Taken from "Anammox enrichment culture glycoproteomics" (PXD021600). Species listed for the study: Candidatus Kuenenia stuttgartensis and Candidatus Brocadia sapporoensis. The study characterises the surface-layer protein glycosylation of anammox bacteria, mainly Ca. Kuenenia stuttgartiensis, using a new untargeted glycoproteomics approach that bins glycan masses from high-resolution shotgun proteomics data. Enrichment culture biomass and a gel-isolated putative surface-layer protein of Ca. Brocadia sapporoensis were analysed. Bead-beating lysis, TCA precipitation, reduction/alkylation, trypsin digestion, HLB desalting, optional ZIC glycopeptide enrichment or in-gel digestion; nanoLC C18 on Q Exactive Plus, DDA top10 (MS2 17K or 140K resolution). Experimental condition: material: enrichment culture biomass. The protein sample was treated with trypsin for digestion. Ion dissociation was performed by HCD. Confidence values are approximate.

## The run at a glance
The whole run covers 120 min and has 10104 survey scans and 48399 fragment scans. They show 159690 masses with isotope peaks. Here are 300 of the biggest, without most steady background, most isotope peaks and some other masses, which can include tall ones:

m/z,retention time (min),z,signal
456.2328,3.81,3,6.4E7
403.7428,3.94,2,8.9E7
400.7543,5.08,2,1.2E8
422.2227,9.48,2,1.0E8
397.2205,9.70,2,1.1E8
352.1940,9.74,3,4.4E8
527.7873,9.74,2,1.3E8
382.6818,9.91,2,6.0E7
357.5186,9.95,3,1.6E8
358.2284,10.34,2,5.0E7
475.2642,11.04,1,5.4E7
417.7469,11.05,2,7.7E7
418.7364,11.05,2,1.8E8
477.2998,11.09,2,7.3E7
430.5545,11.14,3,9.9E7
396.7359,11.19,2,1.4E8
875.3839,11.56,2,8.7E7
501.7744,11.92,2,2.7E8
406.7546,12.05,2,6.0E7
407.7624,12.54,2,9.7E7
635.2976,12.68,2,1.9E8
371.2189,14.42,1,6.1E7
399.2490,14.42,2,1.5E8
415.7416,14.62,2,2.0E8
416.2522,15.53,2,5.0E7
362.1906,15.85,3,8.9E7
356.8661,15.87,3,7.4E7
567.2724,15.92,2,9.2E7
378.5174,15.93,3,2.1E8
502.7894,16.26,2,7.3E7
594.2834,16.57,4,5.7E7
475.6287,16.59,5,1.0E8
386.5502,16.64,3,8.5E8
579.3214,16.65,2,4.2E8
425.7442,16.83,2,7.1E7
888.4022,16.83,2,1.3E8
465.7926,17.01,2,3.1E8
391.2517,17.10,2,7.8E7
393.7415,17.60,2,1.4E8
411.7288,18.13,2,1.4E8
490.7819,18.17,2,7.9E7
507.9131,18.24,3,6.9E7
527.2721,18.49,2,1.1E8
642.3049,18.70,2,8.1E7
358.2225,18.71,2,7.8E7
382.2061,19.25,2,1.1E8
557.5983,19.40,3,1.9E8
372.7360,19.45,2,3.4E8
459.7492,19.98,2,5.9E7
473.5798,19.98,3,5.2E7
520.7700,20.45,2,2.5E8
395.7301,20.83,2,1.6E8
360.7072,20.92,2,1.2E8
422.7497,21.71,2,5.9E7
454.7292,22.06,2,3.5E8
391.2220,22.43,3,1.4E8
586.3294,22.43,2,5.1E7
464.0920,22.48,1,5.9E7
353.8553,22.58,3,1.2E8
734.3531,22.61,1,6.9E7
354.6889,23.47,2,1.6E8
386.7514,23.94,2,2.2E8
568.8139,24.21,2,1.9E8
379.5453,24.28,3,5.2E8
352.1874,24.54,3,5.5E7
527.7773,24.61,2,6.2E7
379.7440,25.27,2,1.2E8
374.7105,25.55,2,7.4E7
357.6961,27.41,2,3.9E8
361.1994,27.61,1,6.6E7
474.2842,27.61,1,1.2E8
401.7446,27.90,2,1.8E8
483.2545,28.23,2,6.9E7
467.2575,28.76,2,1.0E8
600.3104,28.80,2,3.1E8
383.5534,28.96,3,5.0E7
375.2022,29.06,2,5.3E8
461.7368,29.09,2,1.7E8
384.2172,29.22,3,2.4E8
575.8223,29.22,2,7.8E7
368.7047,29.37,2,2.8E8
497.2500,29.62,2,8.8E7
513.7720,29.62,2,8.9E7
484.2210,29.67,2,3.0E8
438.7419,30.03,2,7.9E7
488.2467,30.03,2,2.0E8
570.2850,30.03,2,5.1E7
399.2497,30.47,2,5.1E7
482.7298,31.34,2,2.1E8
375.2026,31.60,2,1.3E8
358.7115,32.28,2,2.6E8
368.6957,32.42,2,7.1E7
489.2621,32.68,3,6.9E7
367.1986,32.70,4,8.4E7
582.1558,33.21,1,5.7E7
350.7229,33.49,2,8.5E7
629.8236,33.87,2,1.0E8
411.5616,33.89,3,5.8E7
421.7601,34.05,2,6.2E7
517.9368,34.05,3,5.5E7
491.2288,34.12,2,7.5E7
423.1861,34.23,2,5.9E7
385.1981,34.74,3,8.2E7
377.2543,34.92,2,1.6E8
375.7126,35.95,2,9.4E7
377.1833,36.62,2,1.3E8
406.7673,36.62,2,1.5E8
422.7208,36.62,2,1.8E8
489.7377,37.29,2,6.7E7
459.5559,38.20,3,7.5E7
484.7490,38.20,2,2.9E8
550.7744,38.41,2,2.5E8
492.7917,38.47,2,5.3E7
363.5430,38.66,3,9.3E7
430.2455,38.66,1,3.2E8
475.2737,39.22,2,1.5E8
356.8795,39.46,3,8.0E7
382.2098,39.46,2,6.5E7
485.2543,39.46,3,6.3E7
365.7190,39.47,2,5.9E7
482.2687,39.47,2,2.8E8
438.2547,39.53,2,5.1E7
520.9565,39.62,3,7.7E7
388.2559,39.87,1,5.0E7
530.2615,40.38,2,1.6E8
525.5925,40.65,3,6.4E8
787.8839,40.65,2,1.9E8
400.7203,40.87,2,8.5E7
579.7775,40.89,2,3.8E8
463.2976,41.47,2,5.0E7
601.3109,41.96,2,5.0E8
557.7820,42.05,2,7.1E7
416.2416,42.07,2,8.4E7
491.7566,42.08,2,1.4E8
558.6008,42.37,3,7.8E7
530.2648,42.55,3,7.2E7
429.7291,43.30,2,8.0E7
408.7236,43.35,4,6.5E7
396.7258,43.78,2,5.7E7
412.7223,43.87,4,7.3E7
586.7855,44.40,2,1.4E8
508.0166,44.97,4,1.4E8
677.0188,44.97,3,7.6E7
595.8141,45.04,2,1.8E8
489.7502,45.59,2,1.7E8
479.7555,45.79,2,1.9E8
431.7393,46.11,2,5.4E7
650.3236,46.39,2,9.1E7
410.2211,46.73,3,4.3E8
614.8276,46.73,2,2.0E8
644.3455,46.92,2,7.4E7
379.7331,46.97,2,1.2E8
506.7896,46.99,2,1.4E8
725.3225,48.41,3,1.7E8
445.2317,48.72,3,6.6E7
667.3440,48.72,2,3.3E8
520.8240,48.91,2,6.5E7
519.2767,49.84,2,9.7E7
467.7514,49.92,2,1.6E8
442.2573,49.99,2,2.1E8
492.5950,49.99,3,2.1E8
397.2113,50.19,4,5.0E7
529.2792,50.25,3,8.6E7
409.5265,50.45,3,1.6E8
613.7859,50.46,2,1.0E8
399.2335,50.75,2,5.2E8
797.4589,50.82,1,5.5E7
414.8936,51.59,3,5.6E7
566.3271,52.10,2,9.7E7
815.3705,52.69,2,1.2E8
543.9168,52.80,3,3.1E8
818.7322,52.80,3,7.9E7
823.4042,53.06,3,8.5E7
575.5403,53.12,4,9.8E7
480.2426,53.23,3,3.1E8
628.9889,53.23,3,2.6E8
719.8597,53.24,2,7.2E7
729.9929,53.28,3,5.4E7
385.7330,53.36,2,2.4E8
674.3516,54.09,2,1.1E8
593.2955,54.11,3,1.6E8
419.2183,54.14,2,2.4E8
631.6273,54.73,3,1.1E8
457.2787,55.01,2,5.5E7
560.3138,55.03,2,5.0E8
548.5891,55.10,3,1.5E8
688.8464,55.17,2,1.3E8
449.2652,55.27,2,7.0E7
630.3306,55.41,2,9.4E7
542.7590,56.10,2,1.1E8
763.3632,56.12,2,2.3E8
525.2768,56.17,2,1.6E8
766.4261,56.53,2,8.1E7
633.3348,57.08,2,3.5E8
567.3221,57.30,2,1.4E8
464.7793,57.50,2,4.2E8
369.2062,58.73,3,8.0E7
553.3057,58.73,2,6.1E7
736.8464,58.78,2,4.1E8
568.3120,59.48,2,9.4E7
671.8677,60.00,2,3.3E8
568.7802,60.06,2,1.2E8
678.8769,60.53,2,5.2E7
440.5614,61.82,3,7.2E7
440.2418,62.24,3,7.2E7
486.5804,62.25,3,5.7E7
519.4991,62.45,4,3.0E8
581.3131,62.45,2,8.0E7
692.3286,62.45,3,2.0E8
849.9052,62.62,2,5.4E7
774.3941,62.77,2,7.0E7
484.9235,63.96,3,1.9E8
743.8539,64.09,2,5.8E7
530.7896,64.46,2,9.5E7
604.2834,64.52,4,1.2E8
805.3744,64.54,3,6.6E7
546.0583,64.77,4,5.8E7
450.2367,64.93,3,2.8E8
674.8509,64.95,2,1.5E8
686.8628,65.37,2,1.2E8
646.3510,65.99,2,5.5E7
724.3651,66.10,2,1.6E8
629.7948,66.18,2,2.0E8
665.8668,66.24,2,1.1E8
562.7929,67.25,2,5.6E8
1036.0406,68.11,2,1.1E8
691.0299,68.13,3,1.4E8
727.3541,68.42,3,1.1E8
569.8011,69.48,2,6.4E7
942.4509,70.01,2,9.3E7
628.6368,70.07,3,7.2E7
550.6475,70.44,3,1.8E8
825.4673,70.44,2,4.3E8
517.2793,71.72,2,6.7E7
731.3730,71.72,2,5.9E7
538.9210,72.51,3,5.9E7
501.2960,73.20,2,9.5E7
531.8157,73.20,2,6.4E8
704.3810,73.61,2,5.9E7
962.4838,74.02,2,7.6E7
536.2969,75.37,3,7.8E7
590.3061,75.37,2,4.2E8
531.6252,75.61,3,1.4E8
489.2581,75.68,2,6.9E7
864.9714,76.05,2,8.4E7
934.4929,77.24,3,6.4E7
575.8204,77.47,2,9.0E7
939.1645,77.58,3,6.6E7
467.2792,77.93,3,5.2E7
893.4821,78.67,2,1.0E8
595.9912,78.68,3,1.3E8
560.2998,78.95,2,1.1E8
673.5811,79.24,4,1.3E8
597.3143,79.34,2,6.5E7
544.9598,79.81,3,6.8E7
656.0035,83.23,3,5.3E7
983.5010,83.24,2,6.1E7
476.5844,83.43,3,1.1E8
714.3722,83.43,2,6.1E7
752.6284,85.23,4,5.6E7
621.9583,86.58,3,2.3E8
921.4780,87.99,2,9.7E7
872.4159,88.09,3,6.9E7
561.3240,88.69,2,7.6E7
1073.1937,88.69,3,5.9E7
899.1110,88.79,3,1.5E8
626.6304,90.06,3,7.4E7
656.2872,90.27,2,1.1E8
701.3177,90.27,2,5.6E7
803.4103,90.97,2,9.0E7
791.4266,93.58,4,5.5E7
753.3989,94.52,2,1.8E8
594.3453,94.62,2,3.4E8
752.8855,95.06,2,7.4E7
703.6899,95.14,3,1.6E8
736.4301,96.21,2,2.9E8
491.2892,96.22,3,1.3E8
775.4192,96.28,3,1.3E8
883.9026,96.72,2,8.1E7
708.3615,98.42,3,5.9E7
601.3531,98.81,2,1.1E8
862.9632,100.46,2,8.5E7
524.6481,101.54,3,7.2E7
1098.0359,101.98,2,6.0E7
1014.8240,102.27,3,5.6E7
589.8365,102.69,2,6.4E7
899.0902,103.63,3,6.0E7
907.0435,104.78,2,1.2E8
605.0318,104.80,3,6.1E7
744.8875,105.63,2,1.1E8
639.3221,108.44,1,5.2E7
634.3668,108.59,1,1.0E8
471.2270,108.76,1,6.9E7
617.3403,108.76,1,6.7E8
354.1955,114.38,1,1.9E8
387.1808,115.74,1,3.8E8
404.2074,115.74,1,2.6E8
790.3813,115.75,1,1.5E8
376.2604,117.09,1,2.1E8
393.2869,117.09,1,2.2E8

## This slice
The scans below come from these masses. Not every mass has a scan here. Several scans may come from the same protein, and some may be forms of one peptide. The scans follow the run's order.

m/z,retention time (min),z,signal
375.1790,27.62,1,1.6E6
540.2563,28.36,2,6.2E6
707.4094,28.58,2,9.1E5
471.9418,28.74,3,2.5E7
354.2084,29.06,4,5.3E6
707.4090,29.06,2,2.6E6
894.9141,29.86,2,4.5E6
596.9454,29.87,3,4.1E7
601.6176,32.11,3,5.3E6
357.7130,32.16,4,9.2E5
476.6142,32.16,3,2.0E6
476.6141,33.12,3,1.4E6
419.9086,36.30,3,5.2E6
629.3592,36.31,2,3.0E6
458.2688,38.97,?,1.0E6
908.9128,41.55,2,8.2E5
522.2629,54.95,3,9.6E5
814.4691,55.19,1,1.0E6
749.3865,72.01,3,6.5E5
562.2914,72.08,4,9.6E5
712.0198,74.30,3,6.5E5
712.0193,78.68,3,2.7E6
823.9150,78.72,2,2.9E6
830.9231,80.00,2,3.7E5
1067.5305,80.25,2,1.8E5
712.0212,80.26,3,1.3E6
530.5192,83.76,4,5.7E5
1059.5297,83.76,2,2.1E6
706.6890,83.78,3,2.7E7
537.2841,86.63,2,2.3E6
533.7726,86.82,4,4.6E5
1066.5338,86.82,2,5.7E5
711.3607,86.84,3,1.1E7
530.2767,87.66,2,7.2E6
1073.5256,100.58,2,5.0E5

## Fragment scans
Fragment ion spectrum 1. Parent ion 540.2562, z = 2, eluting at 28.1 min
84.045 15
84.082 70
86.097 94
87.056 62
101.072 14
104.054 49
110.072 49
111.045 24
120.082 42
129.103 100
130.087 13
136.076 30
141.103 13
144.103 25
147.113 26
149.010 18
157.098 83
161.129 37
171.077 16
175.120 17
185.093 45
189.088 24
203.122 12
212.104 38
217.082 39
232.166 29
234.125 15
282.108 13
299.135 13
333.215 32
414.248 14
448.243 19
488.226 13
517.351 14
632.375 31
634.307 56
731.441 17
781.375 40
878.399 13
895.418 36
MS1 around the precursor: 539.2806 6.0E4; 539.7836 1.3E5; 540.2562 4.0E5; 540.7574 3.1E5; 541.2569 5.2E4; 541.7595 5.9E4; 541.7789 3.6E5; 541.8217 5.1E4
Proposed peptides: unknown

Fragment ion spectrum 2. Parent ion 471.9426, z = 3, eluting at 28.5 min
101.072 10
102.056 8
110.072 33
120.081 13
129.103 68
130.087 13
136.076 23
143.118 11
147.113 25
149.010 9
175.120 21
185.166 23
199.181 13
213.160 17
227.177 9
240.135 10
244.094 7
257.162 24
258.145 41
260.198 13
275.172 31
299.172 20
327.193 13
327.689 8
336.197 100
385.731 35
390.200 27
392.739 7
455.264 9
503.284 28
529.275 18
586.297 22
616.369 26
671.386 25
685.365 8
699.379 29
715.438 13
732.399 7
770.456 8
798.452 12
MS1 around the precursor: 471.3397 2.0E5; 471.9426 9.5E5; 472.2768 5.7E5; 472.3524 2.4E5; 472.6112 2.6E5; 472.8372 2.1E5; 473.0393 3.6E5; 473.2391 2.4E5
Proposed peptides:
1. RKEDGIVLIDQK, probability 99%
Explained peaks: 129.103: y1-H2O; 258.145: y2-NH3; 275.172: y2; 699.379: b6; 503.284: y4; 390.200: y3; 616.369: y5; 147.113: y1; 671.386: a6; 257.162: y2-H2O; 586.297: b5; 529.275: b4; 130.087: y1-NH3; 715.438: y6; 798.452: b7; 101.072: imm Q; 770.456: a7; 102.056: imm E

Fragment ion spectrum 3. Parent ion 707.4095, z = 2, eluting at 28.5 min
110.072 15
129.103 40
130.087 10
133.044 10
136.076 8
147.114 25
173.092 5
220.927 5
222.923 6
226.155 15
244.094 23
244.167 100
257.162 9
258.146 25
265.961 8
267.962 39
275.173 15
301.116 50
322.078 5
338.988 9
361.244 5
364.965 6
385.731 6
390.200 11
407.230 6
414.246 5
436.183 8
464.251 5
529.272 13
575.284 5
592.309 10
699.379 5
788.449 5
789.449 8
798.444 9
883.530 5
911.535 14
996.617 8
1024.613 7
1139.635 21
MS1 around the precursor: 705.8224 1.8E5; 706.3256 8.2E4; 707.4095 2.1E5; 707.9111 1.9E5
Same neutral mass as scan 2, in a different charge state and at about the same time. The peaks in common include scan 2's b4, b6, b7, y1, y2 and y3.
Proposed peptides:
1. RKEDGIVLIDQK, probability 99%
Explained peaks: 129.103: y1-H2O; 147.114: y1; 258.146: y2-NH3; 1139.635: b10; 275.173: y2; 911.535: b8; 529.272: b4; 390.200: y3; 130.087: y1-NH3; 257.162: y2-H2O; 798.444: b7; 996.617: a9; 1024.613: b9; 699.379: b6; 414.246: b3

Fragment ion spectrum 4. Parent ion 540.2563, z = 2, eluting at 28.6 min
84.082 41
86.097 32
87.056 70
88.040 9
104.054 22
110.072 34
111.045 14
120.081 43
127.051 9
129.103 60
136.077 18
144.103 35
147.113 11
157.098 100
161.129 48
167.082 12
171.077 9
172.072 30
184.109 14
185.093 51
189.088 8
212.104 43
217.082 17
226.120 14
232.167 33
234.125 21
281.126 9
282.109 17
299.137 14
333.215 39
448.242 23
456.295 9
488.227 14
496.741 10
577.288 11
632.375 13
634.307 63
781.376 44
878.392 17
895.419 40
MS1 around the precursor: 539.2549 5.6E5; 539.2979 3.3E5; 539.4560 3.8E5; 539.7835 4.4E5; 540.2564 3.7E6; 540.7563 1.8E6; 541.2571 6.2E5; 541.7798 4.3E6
Proposed peptides: no confident match

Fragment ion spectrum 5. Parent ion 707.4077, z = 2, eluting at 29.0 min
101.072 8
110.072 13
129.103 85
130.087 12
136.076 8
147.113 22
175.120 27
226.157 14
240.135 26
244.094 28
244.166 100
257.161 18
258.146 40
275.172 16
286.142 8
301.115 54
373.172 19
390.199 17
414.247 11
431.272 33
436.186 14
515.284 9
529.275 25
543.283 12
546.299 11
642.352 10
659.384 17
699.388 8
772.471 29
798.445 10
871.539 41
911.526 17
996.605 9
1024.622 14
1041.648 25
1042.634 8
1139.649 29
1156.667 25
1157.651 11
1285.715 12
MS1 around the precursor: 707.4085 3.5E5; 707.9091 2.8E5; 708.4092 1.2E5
Proposed peptides:
1. KEDGIVLIDQKR, probability 99%
Explained peaks: 871.539: y7; 258.146: b2; 431.272: y3; 1139.649: y10-NH3; 772.471: y6; 244.094: DQ internal; 175.120: y1; 240.135: b2-H2O; 1041.648: y9; 1156.667: y10; 529.275: y4-NH3; 373.172: b3; 257.161: QK internal; 659.384: y5; 1024.622: y9-NH3; 1285.715: y11; 543.283: b5; 546.299: y4; 414.247: y3-NH3; 642.352: b6; 515.284: a5; 286.142: DGI internal; 101.072: imm Q

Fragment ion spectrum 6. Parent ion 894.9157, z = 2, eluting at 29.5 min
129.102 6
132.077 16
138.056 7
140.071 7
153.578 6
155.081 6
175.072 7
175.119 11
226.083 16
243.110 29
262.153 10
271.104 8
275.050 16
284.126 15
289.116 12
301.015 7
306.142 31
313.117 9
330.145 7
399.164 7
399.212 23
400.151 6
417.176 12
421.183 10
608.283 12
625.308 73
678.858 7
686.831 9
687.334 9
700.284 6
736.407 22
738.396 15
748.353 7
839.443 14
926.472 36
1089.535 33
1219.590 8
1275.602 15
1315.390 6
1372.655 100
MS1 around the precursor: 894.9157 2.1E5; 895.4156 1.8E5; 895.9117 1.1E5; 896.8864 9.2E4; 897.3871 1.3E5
Proposed peptides:
1. SSNQPGEYSTLPEHSR, probability 99%
Explained peaks: 1372.655: y12; 625.308: y5; 926.472: y8; 1089.535: y9; 243.110: NQ internal; 399.212: y3; 284.126: PGE internal; 738.396: y6; 1275.602: y11; 839.443: y7; 289.116: b3; 608.283: y5-NH3; 417.176: b4; 175.119: y1; 262.153: y2; 687.334: y12++ M+1; 686.831: y12++; 271.104: b3-H2O; 399.164: b4-H2O; 175.072: b2; 700.284: b7; 400.151: b4-NH3; 155.081: PG internal

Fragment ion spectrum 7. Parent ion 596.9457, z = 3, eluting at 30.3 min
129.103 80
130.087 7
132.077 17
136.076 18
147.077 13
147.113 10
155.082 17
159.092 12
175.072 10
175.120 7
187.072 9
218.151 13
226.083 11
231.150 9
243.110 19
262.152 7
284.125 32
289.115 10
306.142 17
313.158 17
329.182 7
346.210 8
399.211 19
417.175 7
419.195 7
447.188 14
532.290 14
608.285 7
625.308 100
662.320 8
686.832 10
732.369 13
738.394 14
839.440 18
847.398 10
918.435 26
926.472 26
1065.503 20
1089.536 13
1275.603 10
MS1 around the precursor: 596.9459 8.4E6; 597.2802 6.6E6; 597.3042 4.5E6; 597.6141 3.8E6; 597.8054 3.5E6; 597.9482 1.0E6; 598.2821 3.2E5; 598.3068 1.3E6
The same neutral mass as scan 6, at another charge. Shared peaks include scan 6's y3, y5, y6, y7, y8, y9, y11 and y12++.
Proposed peptides:
1. SSNQPGEYSTLPEHSR, probability 99%
Explained peaks: 625.308: y5; 284.125: PGE internal; 926.472: y8; 399.211: y3; 243.110: NQ internal; 136.076: imm Y; 839.440: y7; 155.082: PG internal; 313.158: y5++; 738.394: y6; 447.188: PGEY internal; 1089.536: y9; 147.077: a2; 175.072: b2; 1275.603: y11; 686.832: y12++; 289.115: b3; 187.072: GE internal; 175.120: y1; 262.152: y2; 608.285: y5-NH3; 417.175: b4
Probably co-isolated: KFADAEWQAK [z=2] - 147.113: y1; 218.151: y2; 346.210: y3; 532.290: y4; 662.320: b6; 732.369: y6; 847.398: y7; 918.435: y8; 1065.503: y9

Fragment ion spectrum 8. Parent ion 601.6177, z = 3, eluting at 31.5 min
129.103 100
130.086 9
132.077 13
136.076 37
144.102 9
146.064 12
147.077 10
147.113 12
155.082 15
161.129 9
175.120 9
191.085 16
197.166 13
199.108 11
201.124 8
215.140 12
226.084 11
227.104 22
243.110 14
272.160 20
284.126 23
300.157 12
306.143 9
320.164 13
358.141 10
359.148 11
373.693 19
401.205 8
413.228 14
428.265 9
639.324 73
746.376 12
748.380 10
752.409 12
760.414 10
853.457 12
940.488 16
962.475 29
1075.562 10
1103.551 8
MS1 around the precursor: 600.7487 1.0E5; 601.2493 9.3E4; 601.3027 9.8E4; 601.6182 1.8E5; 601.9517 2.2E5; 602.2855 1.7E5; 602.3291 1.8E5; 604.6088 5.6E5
Proposed peptides:
1. SSNQPGEYSTLPE[+14.0157]HSR, probability 20%
2. SSNQPGEYSTLPEHSR[+14.0157], probability 10%
The doubt is over which residue is modified.
Explained peaks for the leading candidate: 639.324: y5; 136.076: imm Y; 284.126: PGE internal; 940.488: y8; 320.164: y5++; 853.457: y7; 752.409: y6; 147.077: a2; 175.120: y1; 1103.551: y9

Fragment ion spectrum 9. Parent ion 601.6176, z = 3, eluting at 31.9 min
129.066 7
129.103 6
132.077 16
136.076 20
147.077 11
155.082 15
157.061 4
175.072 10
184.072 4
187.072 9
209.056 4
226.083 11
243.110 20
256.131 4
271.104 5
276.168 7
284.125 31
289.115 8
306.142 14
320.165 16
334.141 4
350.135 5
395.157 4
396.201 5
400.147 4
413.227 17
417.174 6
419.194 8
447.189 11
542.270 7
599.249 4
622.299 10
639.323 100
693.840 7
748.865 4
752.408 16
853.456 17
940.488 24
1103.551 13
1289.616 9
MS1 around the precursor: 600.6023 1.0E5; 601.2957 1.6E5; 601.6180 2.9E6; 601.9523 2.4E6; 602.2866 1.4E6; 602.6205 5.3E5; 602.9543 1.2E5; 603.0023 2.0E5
Against scan 6, the neutral mass is about 14.01 Da heavier. The peaks in common include that scan's b2, b3 and b4. Shifted by that mass: that scan's y2 to 276.168, y3 to 413.227, y5 to 639.323, y6 to 752.408, y7 to 853.456.
Proposed peptides:
1. SSNQPGEYSTLPEHSR[+14.0157], probability 85%
Explained peaks: 639.323: y5; 284.125: PGE internal; 940.488: y8; 243.110: NQ internal; 136.076: imm Y; 853.456: y7; 413.227: y3; 320.165: y5++; 752.408: y6; 155.082: PG internal; 1103.551: y9; 147.077: a2; 447.189: PGEY internal; 175.072: b2; 622.299: y5-NH3; 1289.616: y11; 187.072: GE internal; 289.115: b3; 276.168: y2; 542.270: y4; 693.840: y12++; 417.174: b4; 396.201: y3-NH3; 350.135: GEY internal; 271.104: b3-H2O; 400.147: b4-NH3; 157.061: b2-H2O; 748.865: y13-H2O++

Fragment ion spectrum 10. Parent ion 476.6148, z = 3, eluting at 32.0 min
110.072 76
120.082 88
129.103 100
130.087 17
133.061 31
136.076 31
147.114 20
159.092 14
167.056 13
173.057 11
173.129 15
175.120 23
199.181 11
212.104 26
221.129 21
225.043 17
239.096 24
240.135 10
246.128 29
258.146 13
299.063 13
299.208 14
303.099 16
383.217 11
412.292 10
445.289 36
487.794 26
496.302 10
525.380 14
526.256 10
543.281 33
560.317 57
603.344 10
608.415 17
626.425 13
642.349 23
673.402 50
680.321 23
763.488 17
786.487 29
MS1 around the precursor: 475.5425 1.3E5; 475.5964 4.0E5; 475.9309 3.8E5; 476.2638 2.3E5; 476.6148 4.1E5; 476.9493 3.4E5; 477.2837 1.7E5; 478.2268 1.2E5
Relative to scan 5, this peptide measures about 14.02 Da heavier. Shared peaks include that scan's b2, b5, b6 and y1. Moved by the same mass: that scan's y3 to 445.289, y4 to 560.317, y5 to 673.402, y6 to 786.487.
Proposed peptides:
1. KEDGIVLIDQK[+14.0157]R, probability 85%
Explained peaks: 560.317: y4; 673.402: y5; 445.289: y3; 543.281: b5; 786.487: y6; 175.120: y1; 642.349: b6; 258.146: b2; 240.135: b2-H2O; 526.256: b5-NH3

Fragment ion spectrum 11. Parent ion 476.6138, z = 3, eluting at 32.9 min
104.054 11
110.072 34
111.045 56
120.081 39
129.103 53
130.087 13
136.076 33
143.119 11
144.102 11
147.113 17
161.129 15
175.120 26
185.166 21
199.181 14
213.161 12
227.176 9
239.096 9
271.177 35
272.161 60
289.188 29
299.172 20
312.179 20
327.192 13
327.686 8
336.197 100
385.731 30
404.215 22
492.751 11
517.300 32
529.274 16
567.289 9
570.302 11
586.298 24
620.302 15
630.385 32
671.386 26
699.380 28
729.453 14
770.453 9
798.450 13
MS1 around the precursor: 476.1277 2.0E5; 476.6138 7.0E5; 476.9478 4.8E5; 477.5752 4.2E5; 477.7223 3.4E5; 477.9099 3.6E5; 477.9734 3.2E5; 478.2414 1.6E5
Proposed peptides: unidentified

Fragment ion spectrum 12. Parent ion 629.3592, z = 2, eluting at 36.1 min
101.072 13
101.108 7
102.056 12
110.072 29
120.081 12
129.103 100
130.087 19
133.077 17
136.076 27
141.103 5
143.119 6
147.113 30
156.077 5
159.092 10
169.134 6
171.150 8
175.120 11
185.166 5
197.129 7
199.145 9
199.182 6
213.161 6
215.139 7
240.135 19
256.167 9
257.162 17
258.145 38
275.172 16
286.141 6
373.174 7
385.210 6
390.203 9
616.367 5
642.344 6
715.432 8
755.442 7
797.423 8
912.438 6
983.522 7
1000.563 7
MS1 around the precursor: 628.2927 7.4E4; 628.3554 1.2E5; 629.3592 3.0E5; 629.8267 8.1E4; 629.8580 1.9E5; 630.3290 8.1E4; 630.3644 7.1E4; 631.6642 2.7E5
Against scan 5, the neutral mass is about 156.10 Da lighter. Recurring here: scan 5's b2, b3 and b6. Moved by the same mass: scan 5's y3 to 275.172 (y2 here), y4 to 390.203 (y3 here), y6 to 616.367 (y5 here), y7 to 715.432 (y6 here), y10 to 1000.563 (y9 here).
Proposed peptides:
1. KEDGIVLIDQK, probability 99%
Explained peaks: 129.103: y1-H2O; 258.145: b2; 147.113: y1; 240.135: b2-H2O; 130.087: y1-NH3; 257.162: y2-H2O; 275.172: y2; 101.072: imm Q; 102.056: imm E; 390.203: y3; 715.432: y6; 755.442: b7; 983.522: b9; 1000.563: y9; 373.174: b3; 101.108: a1; 642.344: b6; 385.210: DGIV internal; 286.141: DGI internal; 616.367: y5

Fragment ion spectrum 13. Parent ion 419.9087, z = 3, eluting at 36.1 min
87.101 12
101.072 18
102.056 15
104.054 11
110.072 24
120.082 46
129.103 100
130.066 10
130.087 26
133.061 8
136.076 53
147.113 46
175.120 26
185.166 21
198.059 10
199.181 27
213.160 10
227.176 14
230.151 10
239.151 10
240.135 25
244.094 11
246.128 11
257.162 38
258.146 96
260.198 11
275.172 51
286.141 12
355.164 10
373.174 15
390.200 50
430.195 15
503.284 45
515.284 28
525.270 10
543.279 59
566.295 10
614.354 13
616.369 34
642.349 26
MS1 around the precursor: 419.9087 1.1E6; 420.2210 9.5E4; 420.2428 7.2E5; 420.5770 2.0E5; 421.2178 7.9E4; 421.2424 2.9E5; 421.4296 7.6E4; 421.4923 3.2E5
The same neutral mass as scan 12, at another charge and at about the same time. Shared peaks include scan 12's b2, b3, b6, y1, y2, y3 and y5.
Proposed peptides:
1. KEDGIVLIDQK, probability 99%
Explained peaks: 129.103: y1-H2O; 258.146: b2; 543.279: b5; 275.172: y2; 390.200: y3; 147.113: y1; 503.284: y4; 257.162: y2-H2O; 616.369: y5; 515.284: a5; 199.181: LI-CO internal; 130.087: y1-NH3; 642.349: b6; 240.135: b2-H2O; 185.166: IV-CO internal; 101.072: imm Q; 373.174: b3; 430.195: b4; 102.056: imm E; 227.176: LI internal; 614.354: a6; 286.141: DGI internal; 244.094: DQ internal; 230.151: a2; 525.270: b5-H2O; 213.160: IV internal; 355.164: b3-H2O

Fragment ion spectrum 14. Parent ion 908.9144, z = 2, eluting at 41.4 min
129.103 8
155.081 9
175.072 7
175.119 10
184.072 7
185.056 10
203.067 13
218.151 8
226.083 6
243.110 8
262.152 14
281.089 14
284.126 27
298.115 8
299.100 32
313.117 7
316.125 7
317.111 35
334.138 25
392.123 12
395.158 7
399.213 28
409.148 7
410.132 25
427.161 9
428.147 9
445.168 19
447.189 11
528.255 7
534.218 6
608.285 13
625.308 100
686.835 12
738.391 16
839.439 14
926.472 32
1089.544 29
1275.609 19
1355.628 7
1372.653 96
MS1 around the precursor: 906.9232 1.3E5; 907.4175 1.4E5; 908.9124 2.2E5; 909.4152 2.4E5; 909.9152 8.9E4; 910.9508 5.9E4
Relative to scan 6, this peptide measures about 28.00 Da heavier. The peaks in common include scan 6's y5, y6, y7, y8, y9, y11, y12 and y12++. Moved by the same mass: that scan's b2 to 203.067, b3 to 317.111, b4 to 445.168.
Proposed peptides:
1. [+27.9949]-SSNQPGEYSTLPEHSR, probability 55%
2. S[+27.9949]SNQPGEYSTLPEHSR, probability 15%
3. SS[+27.9949]NQPGEYSTLPEHSR, probability 15%
The doubt is over which residue is modified.
Explained peaks for the leading candidate: 625.308: y5; 1372.653: y12; 317.111: b3; 299.100: b3-H2O; 926.472: y8; 1089.544: y9; 399.213: y3; 284.126: PGE internal; 1275.609: y11; 445.168: b4; 738.391: y6; 839.439: y7; 262.152: y2; 608.285: y5-NH3; 203.067: b2; 686.835: y12++; 447.189: PGEY internal; 175.119: y1; 185.056: b2-H2O; 427.161: b4-H2O; 155.081: PG internal; 428.147: b4-NH3; 243.110: NQ internal; 1355.628: y12-NH3; 528.255: y4; 175.072: a2; 534.218: PGEYS internal

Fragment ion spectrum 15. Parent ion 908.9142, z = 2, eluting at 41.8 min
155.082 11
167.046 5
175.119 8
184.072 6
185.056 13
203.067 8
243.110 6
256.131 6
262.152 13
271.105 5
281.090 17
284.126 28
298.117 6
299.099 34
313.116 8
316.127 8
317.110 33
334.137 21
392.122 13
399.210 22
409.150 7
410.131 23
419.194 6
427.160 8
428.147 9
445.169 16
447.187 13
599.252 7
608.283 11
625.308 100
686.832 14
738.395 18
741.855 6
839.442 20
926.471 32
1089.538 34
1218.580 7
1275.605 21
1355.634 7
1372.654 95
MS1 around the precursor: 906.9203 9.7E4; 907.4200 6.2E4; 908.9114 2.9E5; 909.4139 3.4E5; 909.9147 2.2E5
Compared with scan 6, this peptide measures about 28.00 Da heavier. The peaks in common include that scan's y5, y6, y7, y8, y9, y11, y12 and y12++. Shifted by that mass: scan 6's b2 to 203.067, b3 to 317.110, b4 to 445.169.
Proposed peptides:
1. [+27.9949]-SSNQPGEYSTLPEHSR, probability 55%
2. S[+27.9949]SNQPGEYSTLPEHSR, probability 15%
3. SS[+27.9949]NQPGEYSTLPEHSR, probability 15%
The doubt is over which residue is modified.
Explained peaks for the leading candidate: 625.308: y5; 1372.654: y12; 1089.538: y9; 299.099: b3-H2O; 317.110: b3; 926.471: y8; 284.126: PGE internal; 399.210: y3; 1275.605: y11; 839.442: y7; 738.395: y6; 445.169: b4; 686.832: y12++; 185.056: b2-H2O; 262.152: y2; 447.187: PGEY internal; 608.283: y5-NH3; 155.082: PG internal; 428.147: b4-NH3; 175.119: y1; 427.160: b4-H2O; 203.067: b2; 1355.634: y12-NH3; 1218.580: y10; 243.110: NQ internal; 741.855: y13-H2O++

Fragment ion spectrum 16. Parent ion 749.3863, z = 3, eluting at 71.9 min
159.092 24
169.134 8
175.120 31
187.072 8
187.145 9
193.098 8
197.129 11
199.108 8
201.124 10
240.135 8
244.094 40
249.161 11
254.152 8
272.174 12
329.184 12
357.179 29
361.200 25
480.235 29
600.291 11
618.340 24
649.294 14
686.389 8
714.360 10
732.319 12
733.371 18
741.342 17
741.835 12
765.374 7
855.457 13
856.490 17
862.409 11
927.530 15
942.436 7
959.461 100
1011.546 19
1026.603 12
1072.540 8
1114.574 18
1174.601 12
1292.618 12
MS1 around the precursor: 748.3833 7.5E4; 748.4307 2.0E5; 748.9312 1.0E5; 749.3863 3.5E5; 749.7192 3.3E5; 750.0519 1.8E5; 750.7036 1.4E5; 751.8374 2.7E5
Proposed peptides:
1. KNINQWAVGYIPEDKEWR, probability 99%
Explained peaks: 959.461: y7; 175.120: y1; 480.235: y7++; 361.200: y2; 159.092: imm W; 618.340: y4; 1011.546: b9; 733.371: y5; 855.457: b7; 1174.601: b10; 1292.618: y10; 862.409: y6; 1072.540: y8; 942.436: y7-NH3

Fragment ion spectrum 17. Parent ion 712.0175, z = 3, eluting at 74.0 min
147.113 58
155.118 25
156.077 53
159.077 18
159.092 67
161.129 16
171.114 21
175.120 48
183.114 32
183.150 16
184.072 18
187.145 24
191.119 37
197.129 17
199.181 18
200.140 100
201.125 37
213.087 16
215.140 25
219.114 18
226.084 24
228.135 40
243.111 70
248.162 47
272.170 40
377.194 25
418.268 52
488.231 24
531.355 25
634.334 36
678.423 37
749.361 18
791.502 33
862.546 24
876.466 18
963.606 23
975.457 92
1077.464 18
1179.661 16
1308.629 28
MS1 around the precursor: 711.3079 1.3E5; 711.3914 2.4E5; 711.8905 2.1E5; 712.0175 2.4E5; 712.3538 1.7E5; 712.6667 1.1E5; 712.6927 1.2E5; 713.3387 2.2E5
Proposed peptides:
1. NINQWAVGYIPEDKEW[+15.9949]R, probability 40%
Explained peaks: 200.140: a2; 975.457: y7; 159.092: imm W; 175.120: y1; 228.135: b2; 634.334: y4; 1308.629: y10; 377.194: y2; 488.231: y7++; 749.361: y5

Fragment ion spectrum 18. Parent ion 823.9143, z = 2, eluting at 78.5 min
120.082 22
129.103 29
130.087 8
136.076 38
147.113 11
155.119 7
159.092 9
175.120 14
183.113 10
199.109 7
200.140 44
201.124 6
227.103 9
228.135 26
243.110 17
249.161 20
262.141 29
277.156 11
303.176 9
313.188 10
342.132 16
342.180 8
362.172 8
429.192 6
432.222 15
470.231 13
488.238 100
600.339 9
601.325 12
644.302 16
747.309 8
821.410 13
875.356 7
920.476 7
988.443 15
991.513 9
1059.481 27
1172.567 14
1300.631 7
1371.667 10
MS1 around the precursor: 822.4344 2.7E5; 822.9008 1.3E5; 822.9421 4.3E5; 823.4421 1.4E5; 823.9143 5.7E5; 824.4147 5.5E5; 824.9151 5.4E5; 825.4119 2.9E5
Proposed peptides:
1. NINQWAVGYIPEDK, probability 99%
Explained peaks: 488.238: y4; 200.140: a2; 136.076: imm Y; 129.103: y1-H2O; 262.141: y2; 228.135: b2; 249.161: YI-CO internal; 243.110: NQ internal; 342.132: PED internal; 821.410: y7; 601.325: y5; 277.156: YI internal; 147.113: y1; 227.103: PE internal; 991.513: y9; 159.092: imm W; 342.180: b3; 130.087: y1-NH3; 920.476: y8; 199.109: PE-CO internal; 429.192: NQW internal

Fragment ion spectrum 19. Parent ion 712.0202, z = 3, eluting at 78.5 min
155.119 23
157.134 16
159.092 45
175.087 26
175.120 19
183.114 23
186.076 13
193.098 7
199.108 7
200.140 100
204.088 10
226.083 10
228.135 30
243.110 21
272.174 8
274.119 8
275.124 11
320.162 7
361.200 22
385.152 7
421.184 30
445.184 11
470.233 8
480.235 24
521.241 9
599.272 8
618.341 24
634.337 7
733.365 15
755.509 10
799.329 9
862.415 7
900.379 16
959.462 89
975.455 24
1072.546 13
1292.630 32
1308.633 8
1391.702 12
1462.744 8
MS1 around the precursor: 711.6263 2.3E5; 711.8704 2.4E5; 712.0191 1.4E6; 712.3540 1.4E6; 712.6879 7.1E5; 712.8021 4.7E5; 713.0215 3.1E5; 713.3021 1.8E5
Compared with scan 16, this peptide measures about 112.10 Da lighter. Recurring here: scan 16's y2, y4, y5, y6, y7, y7++, y8 and y10.
Proposed peptides:
1. NINQW[+15.9949]AVGYIPEDKEWR, probability 90%
Explained peaks: 200.140: a2; 959.462: y7; 159.092: imm W; 1292.630: y10; 228.135: b2; 480.235: y7++; 618.341: y4; 361.200: y2; 243.110: NQ internal; 175.120: y1; 733.365: y5; 1072.546: y8; 1391.702: y11; 445.184: NQW[+15.9949] internal; 470.233: b4; 274.119: W[+15.9949]A internal; 1462.744: y12; 599.272: PEDKE internal; 320.162: VGY internal; 862.415: y6

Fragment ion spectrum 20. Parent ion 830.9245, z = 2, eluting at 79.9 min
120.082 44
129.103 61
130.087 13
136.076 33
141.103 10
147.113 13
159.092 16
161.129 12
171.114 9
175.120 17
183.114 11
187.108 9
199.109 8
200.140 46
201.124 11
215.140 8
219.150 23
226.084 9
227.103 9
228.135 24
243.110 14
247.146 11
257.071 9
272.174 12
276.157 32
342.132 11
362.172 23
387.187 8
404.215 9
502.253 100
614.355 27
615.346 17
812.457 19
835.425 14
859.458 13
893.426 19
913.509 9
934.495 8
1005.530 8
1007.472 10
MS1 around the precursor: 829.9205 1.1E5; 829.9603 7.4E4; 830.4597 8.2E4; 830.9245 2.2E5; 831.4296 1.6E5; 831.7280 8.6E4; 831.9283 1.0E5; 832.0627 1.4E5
Proposed peptides: unidentified

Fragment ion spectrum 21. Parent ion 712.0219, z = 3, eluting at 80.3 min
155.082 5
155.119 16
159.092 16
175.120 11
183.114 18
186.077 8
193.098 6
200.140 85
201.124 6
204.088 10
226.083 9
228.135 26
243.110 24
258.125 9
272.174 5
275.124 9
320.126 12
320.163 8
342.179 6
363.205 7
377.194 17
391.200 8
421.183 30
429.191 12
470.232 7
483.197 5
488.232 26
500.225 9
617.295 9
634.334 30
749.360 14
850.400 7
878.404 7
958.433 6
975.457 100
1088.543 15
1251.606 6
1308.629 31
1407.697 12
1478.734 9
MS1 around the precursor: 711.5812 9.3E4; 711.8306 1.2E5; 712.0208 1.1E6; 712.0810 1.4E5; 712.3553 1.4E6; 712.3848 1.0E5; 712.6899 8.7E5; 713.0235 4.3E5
Relative to scan 18, this peptide measures about 487.23 Da heavier. Shared peaks include scan 18's b2 and b3. Moved by the same mass: that scan's y1 to 634.334 (y4 here), y2 to 749.360 (y5 here), y4 to 975.457 (y7 here), y5 to 1088.543 (y8 here), y7 to 1308.629 (y10 here).
Proposed peptides:
1. NINQWAVGYIPEDKEW[+15.9949]R, probability 90%
Explained peaks: 975.457: y7; 200.140: a2; 1308.629: y10; 634.334: y4; 488.232: y7++; 228.135: b2; 243.110: NQ internal; 377.194: y2; 159.092: imm W; 1088.543: y8; 749.360: y5; 1407.697: y11; 429.191: NQW internal; 175.120: y1; 500.225: NQWA internal; 1478.734: y12; 258.125: WA internal; 320.163: VGY internal; 391.200: AVGY internal; 878.404: y6; 1251.606: y9; 958.433: y7-NH3; 342.179: b3

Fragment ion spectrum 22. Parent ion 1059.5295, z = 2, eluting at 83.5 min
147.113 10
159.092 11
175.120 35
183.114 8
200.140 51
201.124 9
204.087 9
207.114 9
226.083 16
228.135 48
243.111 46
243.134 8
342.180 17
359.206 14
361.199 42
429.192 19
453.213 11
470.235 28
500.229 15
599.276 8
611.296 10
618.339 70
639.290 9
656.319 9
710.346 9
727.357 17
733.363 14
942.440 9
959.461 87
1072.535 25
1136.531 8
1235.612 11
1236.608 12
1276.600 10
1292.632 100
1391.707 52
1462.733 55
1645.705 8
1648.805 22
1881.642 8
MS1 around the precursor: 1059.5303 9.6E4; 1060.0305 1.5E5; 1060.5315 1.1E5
Relative to scan 19, the neutral mass is about 15.99 Da lighter. Shared peaks include scan 19's y2, y4, y5, y7, y8, y10, y11 and y12.
Proposed peptides:
1. NINQWAVGYIPEDKEWR, probability 99%
Explained peaks: 1292.632: y10; 959.461: y7; 618.339: y4; 1462.733: y12; 1391.707: y11; 200.140: a2; 228.135: b2; 243.111: NQ internal; 361.199: y2; 175.120: y1; 470.235: b4; 1072.535: y8; 1648.805: y13; 429.192: NQW internal; 727.357: b6; 342.180: b3; 500.229: NQWA internal; 733.363: y5; 1236.608: y9 M+1; 159.092: imm W; 453.213: b4-NH3; 1235.612: y9; 942.440: y7-NH3; 656.319: b5; 639.290: b5-NH3

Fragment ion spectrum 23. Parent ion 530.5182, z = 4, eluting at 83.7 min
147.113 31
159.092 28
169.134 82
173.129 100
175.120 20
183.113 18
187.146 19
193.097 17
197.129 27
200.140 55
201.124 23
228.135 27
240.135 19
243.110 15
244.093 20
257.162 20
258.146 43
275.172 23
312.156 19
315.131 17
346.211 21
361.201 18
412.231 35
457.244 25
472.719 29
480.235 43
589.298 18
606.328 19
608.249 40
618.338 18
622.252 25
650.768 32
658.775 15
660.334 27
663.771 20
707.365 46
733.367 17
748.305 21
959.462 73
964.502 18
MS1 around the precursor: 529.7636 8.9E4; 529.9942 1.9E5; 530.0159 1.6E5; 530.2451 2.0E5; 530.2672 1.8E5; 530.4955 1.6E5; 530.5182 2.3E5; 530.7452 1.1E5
Proposed peptides:
1. NINQWAVGYIPEDKEWR as its M+1 isotope, probability 85%
Explained peaks: 959.462: y7; 200.140: a2; 480.235: y7++; 159.092: imm W; 228.135: b2; 175.120: y1; 618.338: y4; 361.201: y2; 733.367: y5

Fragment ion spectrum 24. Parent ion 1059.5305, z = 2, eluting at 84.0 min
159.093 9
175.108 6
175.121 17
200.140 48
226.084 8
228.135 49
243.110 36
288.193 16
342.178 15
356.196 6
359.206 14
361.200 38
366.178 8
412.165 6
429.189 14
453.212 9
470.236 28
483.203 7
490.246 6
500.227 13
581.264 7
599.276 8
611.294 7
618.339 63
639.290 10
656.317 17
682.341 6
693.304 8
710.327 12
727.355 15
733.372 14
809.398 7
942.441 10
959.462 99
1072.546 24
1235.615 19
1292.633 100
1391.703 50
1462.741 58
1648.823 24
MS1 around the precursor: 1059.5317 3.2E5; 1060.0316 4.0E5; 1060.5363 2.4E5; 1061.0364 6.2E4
Same precursor as scan 22 and at about the same time. Recurring here: scan 22's y5, y7, y8, y9, y10, y11, y12 and y13.
Proposed peptides:
1. NINQWAVGYIPEDKEWR, probability 99%
Explained peaks: 1292.633: y10; 959.462: y7; 618.339: y4; 1462.741: y12; 1391.703: y11; 228.135: b2; 200.140: a2; 361.200: y2; 243.110: NQ internal; 470.236: b4; 1072.546: y8; 1648.823: y13; 1235.615: y9; 656.317: b5; 175.121: y1; 342.178: b3; 727.355: b6; 429.189: NQW internal; 733.372: y5; 500.227: NQWA internal; 710.327: b6-NH3; 639.290: b5-NH3; 942.441: y7-NH3; 159.093: imm W; 453.212: b4-NH3; 809.398: b7-NH3; 490.246: y3; 356.196: INQ internal

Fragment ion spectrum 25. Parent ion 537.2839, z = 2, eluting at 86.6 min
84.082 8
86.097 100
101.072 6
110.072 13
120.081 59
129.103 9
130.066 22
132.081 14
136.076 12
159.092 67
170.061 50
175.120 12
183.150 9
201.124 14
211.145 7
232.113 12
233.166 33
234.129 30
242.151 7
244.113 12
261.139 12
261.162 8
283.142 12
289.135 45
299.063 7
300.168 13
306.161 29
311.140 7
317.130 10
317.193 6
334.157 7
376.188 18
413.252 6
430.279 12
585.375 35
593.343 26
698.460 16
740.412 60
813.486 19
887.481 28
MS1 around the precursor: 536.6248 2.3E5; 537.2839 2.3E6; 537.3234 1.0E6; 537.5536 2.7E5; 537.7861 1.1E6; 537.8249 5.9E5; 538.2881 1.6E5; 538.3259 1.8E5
Proposed peptides:
1. WFFYLQR[+14.0157], probability 35%
Explained peaks: 86.097: imm L/I; 159.092: imm W; 740.412: y5; 120.081: imm F; 306.161: a2; 887.481: y6; 593.343: y4; 300.168: y2-NH3; 136.076: imm Y; 430.279: y3; 311.140: FY internal; 242.151: LQ internal; 334.157: b2; 413.252: y3-NH3; 317.193: y2; 101.072: imm Q

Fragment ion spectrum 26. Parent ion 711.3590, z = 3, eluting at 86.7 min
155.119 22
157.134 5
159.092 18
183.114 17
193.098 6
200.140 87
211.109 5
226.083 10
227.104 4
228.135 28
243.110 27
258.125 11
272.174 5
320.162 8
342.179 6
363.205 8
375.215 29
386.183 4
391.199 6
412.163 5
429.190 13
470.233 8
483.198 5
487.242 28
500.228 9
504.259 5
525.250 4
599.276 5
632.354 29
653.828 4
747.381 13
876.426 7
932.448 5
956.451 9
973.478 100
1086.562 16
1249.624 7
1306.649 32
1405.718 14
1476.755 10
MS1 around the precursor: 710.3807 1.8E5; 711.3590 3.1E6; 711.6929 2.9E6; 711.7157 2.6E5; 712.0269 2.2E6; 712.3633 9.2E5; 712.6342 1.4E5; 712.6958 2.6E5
Against scan 24, this peptide measures about 14.01 Da heavier. The peaks in common include that scan's b2, b3 and b4. Moved by the same mass: that scan's y2 to 375.215, y3 to 504.259, y4 to 632.354, y5 to 747.381, y7 to 973.478.
Proposed peptides:
1. NINQWAVGYIPEDKEWR[+14.0157], probability 80%
2. NINQWAVGYIPEDKE[+14.0157]WR, probability 10%
The doubt is over which residue is modified.
Explained peaks for the leading candidate: 973.478: y7; 200.140: a2; 1306.649: y10; 632.354: y4; 375.215: y2; 228.135: b2; 487.242: y7++; 243.110: NQ internal; 159.092: imm W; 1086.562: y8; 1405.718: y11; 747.381: y5; 429.190: NQW internal; 258.125: WA internal; 1476.755: y12; 500.228: NQWA internal; 956.451: y7-NH3; 320.162: VGY internal; 470.233: b4; 1249.624: y9; 876.426: y6; 342.179: b3; 391.199: AVGY internal; 211.109: b2-NH3; 504.259: y3; 653.828: y10++; 386.183: QWA internal; 227.104: PE internal

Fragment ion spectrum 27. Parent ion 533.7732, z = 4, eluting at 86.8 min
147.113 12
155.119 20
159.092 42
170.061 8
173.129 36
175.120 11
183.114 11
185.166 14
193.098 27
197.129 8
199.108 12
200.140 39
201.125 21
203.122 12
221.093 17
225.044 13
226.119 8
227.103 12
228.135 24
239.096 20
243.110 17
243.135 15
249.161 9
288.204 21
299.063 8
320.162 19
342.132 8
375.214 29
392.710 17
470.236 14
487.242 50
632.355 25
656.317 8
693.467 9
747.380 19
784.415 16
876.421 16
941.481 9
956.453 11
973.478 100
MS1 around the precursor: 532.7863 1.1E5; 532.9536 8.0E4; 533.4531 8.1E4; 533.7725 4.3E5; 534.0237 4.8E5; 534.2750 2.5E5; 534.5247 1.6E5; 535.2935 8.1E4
Proposed peptides:
1. NINQWAVGYIPEDKEWR[+14.0157], probability 35%
2. NINQWAVGYIPEDKE[+14.0157]WR, probability 35%
3. NINQWAVGYIPEDK[+14.0157]EWR, probability 15%
The doubt is over which residue is modified.
Explained peaks for the leading candidate: 973.478: y7; 487.242: y7++; 159.092: imm W; 200.140: a2; 375.214: y2; 193.098: GY-CO internal; 632.355: y4; 228.135: b2; 747.380: y5; 320.162: VGY internal; 221.093: GY internal; 243.110: NQ internal; 876.421: y6; 470.236: b4; 227.103: PE internal; 199.108: PE-CO internal; 956.453: y7-NH3; 656.317: b5; 342.132: PED internal

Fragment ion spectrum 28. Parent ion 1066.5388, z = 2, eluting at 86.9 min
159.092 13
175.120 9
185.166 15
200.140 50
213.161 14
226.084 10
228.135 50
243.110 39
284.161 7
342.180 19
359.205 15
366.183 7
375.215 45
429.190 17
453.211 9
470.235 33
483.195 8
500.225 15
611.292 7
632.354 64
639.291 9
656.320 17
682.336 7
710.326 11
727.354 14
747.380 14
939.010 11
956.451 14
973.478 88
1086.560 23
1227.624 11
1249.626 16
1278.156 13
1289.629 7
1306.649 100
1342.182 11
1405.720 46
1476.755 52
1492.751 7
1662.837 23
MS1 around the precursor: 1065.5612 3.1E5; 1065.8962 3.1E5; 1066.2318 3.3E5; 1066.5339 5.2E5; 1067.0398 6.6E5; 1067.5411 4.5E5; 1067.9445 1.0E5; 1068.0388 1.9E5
Proposed peptides:
1. NINQWAVGYIPEDKE[+14.0157]WR, probability 35%
2. NINQWAVGYIPEDKEWR[+14.0157], probability 25%
3. NINQWAVGYIPEDK[+14.0157]EWR, probability 15%
The doubt is over which residue is modified.
Explained peaks for the leading candidate: 1306.649: y10; 973.478: y7; 632.354: y4; 1476.755: y12; 200.140: a2; 228.135: b2; 1405.720: y11; 243.110: NQ internal; 470.235: b4; 1086.560: y8; 1662.837: y13; 342.180: b3; 656.320: b5; 429.190: NQW internal; 1249.626: y9; 500.225: NQWA internal; 956.451: y7-NH3; 727.354: b6; 747.380: y5; 159.092: imm W; 710.326: b6-NH3; 175.120: y1; 453.211: b4-NH3; 639.291: b5-NH3; 1289.629: y10-NH3

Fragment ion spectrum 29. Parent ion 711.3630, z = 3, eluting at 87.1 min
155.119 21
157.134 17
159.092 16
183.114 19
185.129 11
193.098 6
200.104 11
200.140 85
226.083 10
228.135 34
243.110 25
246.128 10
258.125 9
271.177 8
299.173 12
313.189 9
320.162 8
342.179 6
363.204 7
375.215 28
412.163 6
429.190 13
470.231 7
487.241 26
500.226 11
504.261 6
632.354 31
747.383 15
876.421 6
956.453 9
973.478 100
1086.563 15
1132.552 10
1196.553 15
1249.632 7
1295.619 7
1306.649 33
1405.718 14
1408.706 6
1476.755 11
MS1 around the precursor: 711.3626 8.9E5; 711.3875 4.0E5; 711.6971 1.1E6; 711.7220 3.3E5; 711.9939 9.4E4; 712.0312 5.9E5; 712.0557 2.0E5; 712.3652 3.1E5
Against scan 24, the neutral mass is about 14.02 Da heavier. The peaks in common include that scan's b2 and b3. Moved by the same mass: scan 24's y2 to 375.215, y3 to 504.261, y4 to 632.354, y5 to 747.383, y7 to 973.478.
Proposed peptides:
1. NINQWAVGYIPEDKEWR[+14.0157], probability 75%
2. NINQWAVGYIPEDKE[+14.0157]WR, probability 10%
The doubt is over which residue is modified.
Explained peaks for the leading candidate: 973.478: y7; 200.140: a2; 228.135: b2; 1306.649: y10; 632.354: y4; 375.215: y2; 487.241: y7++; 243.110: NQ internal; 159.092: imm W; 1086.563: y8; 747.383: y5; 1405.718: y11; 429.190: NQW internal; 500.226: NQWA internal; 1476.755: y12; 258.125: WA internal; 956.453: y7-NH3; 320.162: VGY internal; 1249.632: y9; 876.421: y6; 342.179: b3; 504.261: y3

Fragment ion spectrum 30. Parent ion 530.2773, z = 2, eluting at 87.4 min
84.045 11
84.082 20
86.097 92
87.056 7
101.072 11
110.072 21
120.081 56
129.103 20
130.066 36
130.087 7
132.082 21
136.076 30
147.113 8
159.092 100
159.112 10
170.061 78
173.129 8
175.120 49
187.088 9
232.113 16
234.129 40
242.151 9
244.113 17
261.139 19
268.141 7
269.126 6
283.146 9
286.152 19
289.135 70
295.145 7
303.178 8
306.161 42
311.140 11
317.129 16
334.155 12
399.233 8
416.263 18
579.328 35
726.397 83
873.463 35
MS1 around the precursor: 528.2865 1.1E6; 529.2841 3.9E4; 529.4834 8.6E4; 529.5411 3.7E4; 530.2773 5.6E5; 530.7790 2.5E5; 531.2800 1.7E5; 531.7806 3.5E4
Proposed peptides:
1. WFFYLQR, probability 99%
Explained peaks: 159.092: imm W; 86.097: imm L/I; 726.397: y5; 120.081: imm F; 175.120: y1; 306.161: a2; 579.328: y4; 873.463: y6; 136.076: imm Y; 286.152: y2-NH3; 416.263: y3; 334.155: b2; 84.045: imm Q-NH3; 311.140: FY internal; 101.072: imm Q; 242.151: LQ internal; 283.146: FY-CO internal; 303.178: y2; 399.233: y3-NH3; 295.145: FF internal

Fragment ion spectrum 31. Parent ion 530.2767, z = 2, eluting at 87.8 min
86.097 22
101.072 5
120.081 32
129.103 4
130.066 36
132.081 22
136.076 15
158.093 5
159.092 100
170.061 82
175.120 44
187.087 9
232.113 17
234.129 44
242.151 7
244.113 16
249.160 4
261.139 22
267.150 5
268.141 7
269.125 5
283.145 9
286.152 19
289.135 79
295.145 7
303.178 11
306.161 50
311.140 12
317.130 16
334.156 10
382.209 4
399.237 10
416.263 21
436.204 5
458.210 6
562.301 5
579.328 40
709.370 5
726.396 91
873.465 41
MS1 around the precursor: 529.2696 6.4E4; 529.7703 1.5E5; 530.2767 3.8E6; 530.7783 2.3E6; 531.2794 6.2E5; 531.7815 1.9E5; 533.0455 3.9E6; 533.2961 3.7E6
The same precursor as scan 30 and at about the same time. The peaks in common include that scan's b2, y1, y2, y3, y4, y5 and y6.
Proposed peptides:
1. WFFYLQR, probability 99%
Explained peaks: 159.092: imm W; 726.396: y5; 306.161: a2; 175.120: y1; 873.465: y6; 579.328: y4; 120.081: imm F; 86.097: imm L/I; 416.263: y3; 286.152: y2-NH3; 136.076: imm Y; 311.140: FY internal; 303.178: y2; 334.156: b2; 399.237: y3-NH3; 283.145: FY-CO internal; 295.145: FF internal; 242.151: LQ internal; 458.210: FFY internal; 562.301: y4-NH3; 101.072: imm Q; 267.150: FF-CO internal; 158.093: y1-NH3; 709.370: y5-NH3

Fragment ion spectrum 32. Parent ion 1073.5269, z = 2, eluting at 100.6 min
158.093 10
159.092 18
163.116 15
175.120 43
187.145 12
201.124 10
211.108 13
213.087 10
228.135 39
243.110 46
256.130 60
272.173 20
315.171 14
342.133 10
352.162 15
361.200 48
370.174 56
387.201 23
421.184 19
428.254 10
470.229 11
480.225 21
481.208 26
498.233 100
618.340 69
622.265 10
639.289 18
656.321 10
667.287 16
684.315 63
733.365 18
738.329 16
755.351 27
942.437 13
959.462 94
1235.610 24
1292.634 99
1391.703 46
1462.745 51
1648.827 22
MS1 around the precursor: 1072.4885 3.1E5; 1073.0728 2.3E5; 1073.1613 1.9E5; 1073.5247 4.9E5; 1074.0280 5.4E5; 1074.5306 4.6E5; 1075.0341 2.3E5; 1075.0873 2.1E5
Relative to scan 24, the neutral mass is about 27.99 Da heavier. The peaks in common include scan 24's y4, y5, y7, y9, y10, y11, y12 and y13. Moved by the same mass: that scan's b2 to 256.130, b3 to 370.174, b4 to 498.233, b5 to 684.315, b6 to 755.351.
Proposed peptides:
1. [+27.9949]-NINQWAVGYIPEDKEWR, probability 70%
Explained peaks: 498.233: b4; 1292.634: y10; 959.462: y7; 618.340: y4; 684.315: b5; 256.130: b2; 370.174: b3; 1462.745: y12; 361.200: y2; 1391.703: y11; 243.110: NQ internal; 175.120: y1; 228.135: a2; 755.351: b6; 481.208: b4-NH3; 1235.610: y9; 1648.827: y13; 480.225: b4-H2O; 733.365: y5; 159.092: imm W; 667.287: b5-NH3; 738.329: b6-NH3; 352.162: b3-H2O; 942.437: y7-NH3; 470.229: PEDK internal; 342.133: PED internal; 158.093: y1-NH3; 656.321: a5

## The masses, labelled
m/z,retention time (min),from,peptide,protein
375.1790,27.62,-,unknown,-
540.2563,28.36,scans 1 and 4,unknown,-
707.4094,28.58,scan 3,RKEDGIVLIDQK,narH
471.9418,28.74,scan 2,RKEDGIVLIDQK,narH
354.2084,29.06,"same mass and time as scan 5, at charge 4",KEDGIVLIDQKR,narH
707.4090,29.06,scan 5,KEDGIVLIDQKR,narH
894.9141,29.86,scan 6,SSNQPGEYSTLPEHSR,narH
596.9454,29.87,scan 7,SSNQPGEYSTLPEHSR,narH
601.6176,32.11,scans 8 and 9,SSNQPGEYSTLPEHSR[+14.0157],narH
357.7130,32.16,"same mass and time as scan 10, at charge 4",KEDGIVLIDQK[+14.0157]R,narH
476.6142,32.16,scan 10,KEDGIVLIDQK[+14.0157]R,narH
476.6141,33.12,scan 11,unknown,-
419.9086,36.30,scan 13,KEDGIVLIDQK,narH
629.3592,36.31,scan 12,KEDGIVLIDQK,narH
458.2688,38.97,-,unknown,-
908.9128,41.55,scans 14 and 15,[+27.9949]-SSNQPGEYSTLPEHSR (site uncertain),narH
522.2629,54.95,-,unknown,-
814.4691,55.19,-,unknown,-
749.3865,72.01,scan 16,KNINQWAVGYIPEDKEWR,narH
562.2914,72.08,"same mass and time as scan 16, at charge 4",KNINQWAVGYIPEDKEWR,narH
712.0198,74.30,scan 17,NINQWAVGYIPEDKEW[+15.9949]R (only a guess),"narH, if the peptide is right"
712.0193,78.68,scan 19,NINQW[+15.9949]AVGYIPEDKEWR,narH
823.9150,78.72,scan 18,NINQWAVGYIPEDK,narH
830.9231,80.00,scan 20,unknown,-
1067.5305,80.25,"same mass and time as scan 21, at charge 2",NINQWAVGYIPEDKEW[+15.9949]R,narH
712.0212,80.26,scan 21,NINQWAVGYIPEDKEW[+15.9949]R,narH
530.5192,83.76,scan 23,NINQWAVGYIPEDKEWR as its M+1 isotope,narH
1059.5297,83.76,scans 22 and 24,NINQWAVGYIPEDKEWR,narH
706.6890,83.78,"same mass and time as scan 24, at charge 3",NINQWAVGYIPEDKEWR,narH
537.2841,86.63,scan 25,WFFYLQR[+14.0157] (only a guess),"narH, if the peptide is right"
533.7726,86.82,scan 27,NINQWAVGYIPEDKEWR[+14.0157] (site uncertain),narH
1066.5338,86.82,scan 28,NINQWAVGYIPEDKE[+14.0157]WR (only a guess),"narH, if the peptide is right"
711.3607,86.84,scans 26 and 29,NINQWAVGYIPEDKEWR[+14.0157] (site uncertain),narH
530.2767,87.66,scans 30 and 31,WFFYLQR,narH
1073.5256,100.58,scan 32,[+27.9949]-NINQWAVGYIPEDKEWR (uncertain),"narH, if the peptide is right"

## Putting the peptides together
- Scans 2, 3, 5, 6, 7, 9, 10, 12, 13, 14, 15, 16, 18, 19, 21, 22, 23, 24, 26, 27, 29, 30 and 31: 8 peptides of Nitrite oxidoreductase subunit B (narH, Q1PZD5, Kuenenia stuttgartiensis). These scans cover residues 123-140, 151-173 and 195-207 of its 410 residues. Scans 8, 17, 25, 28 and 32 may belong here too.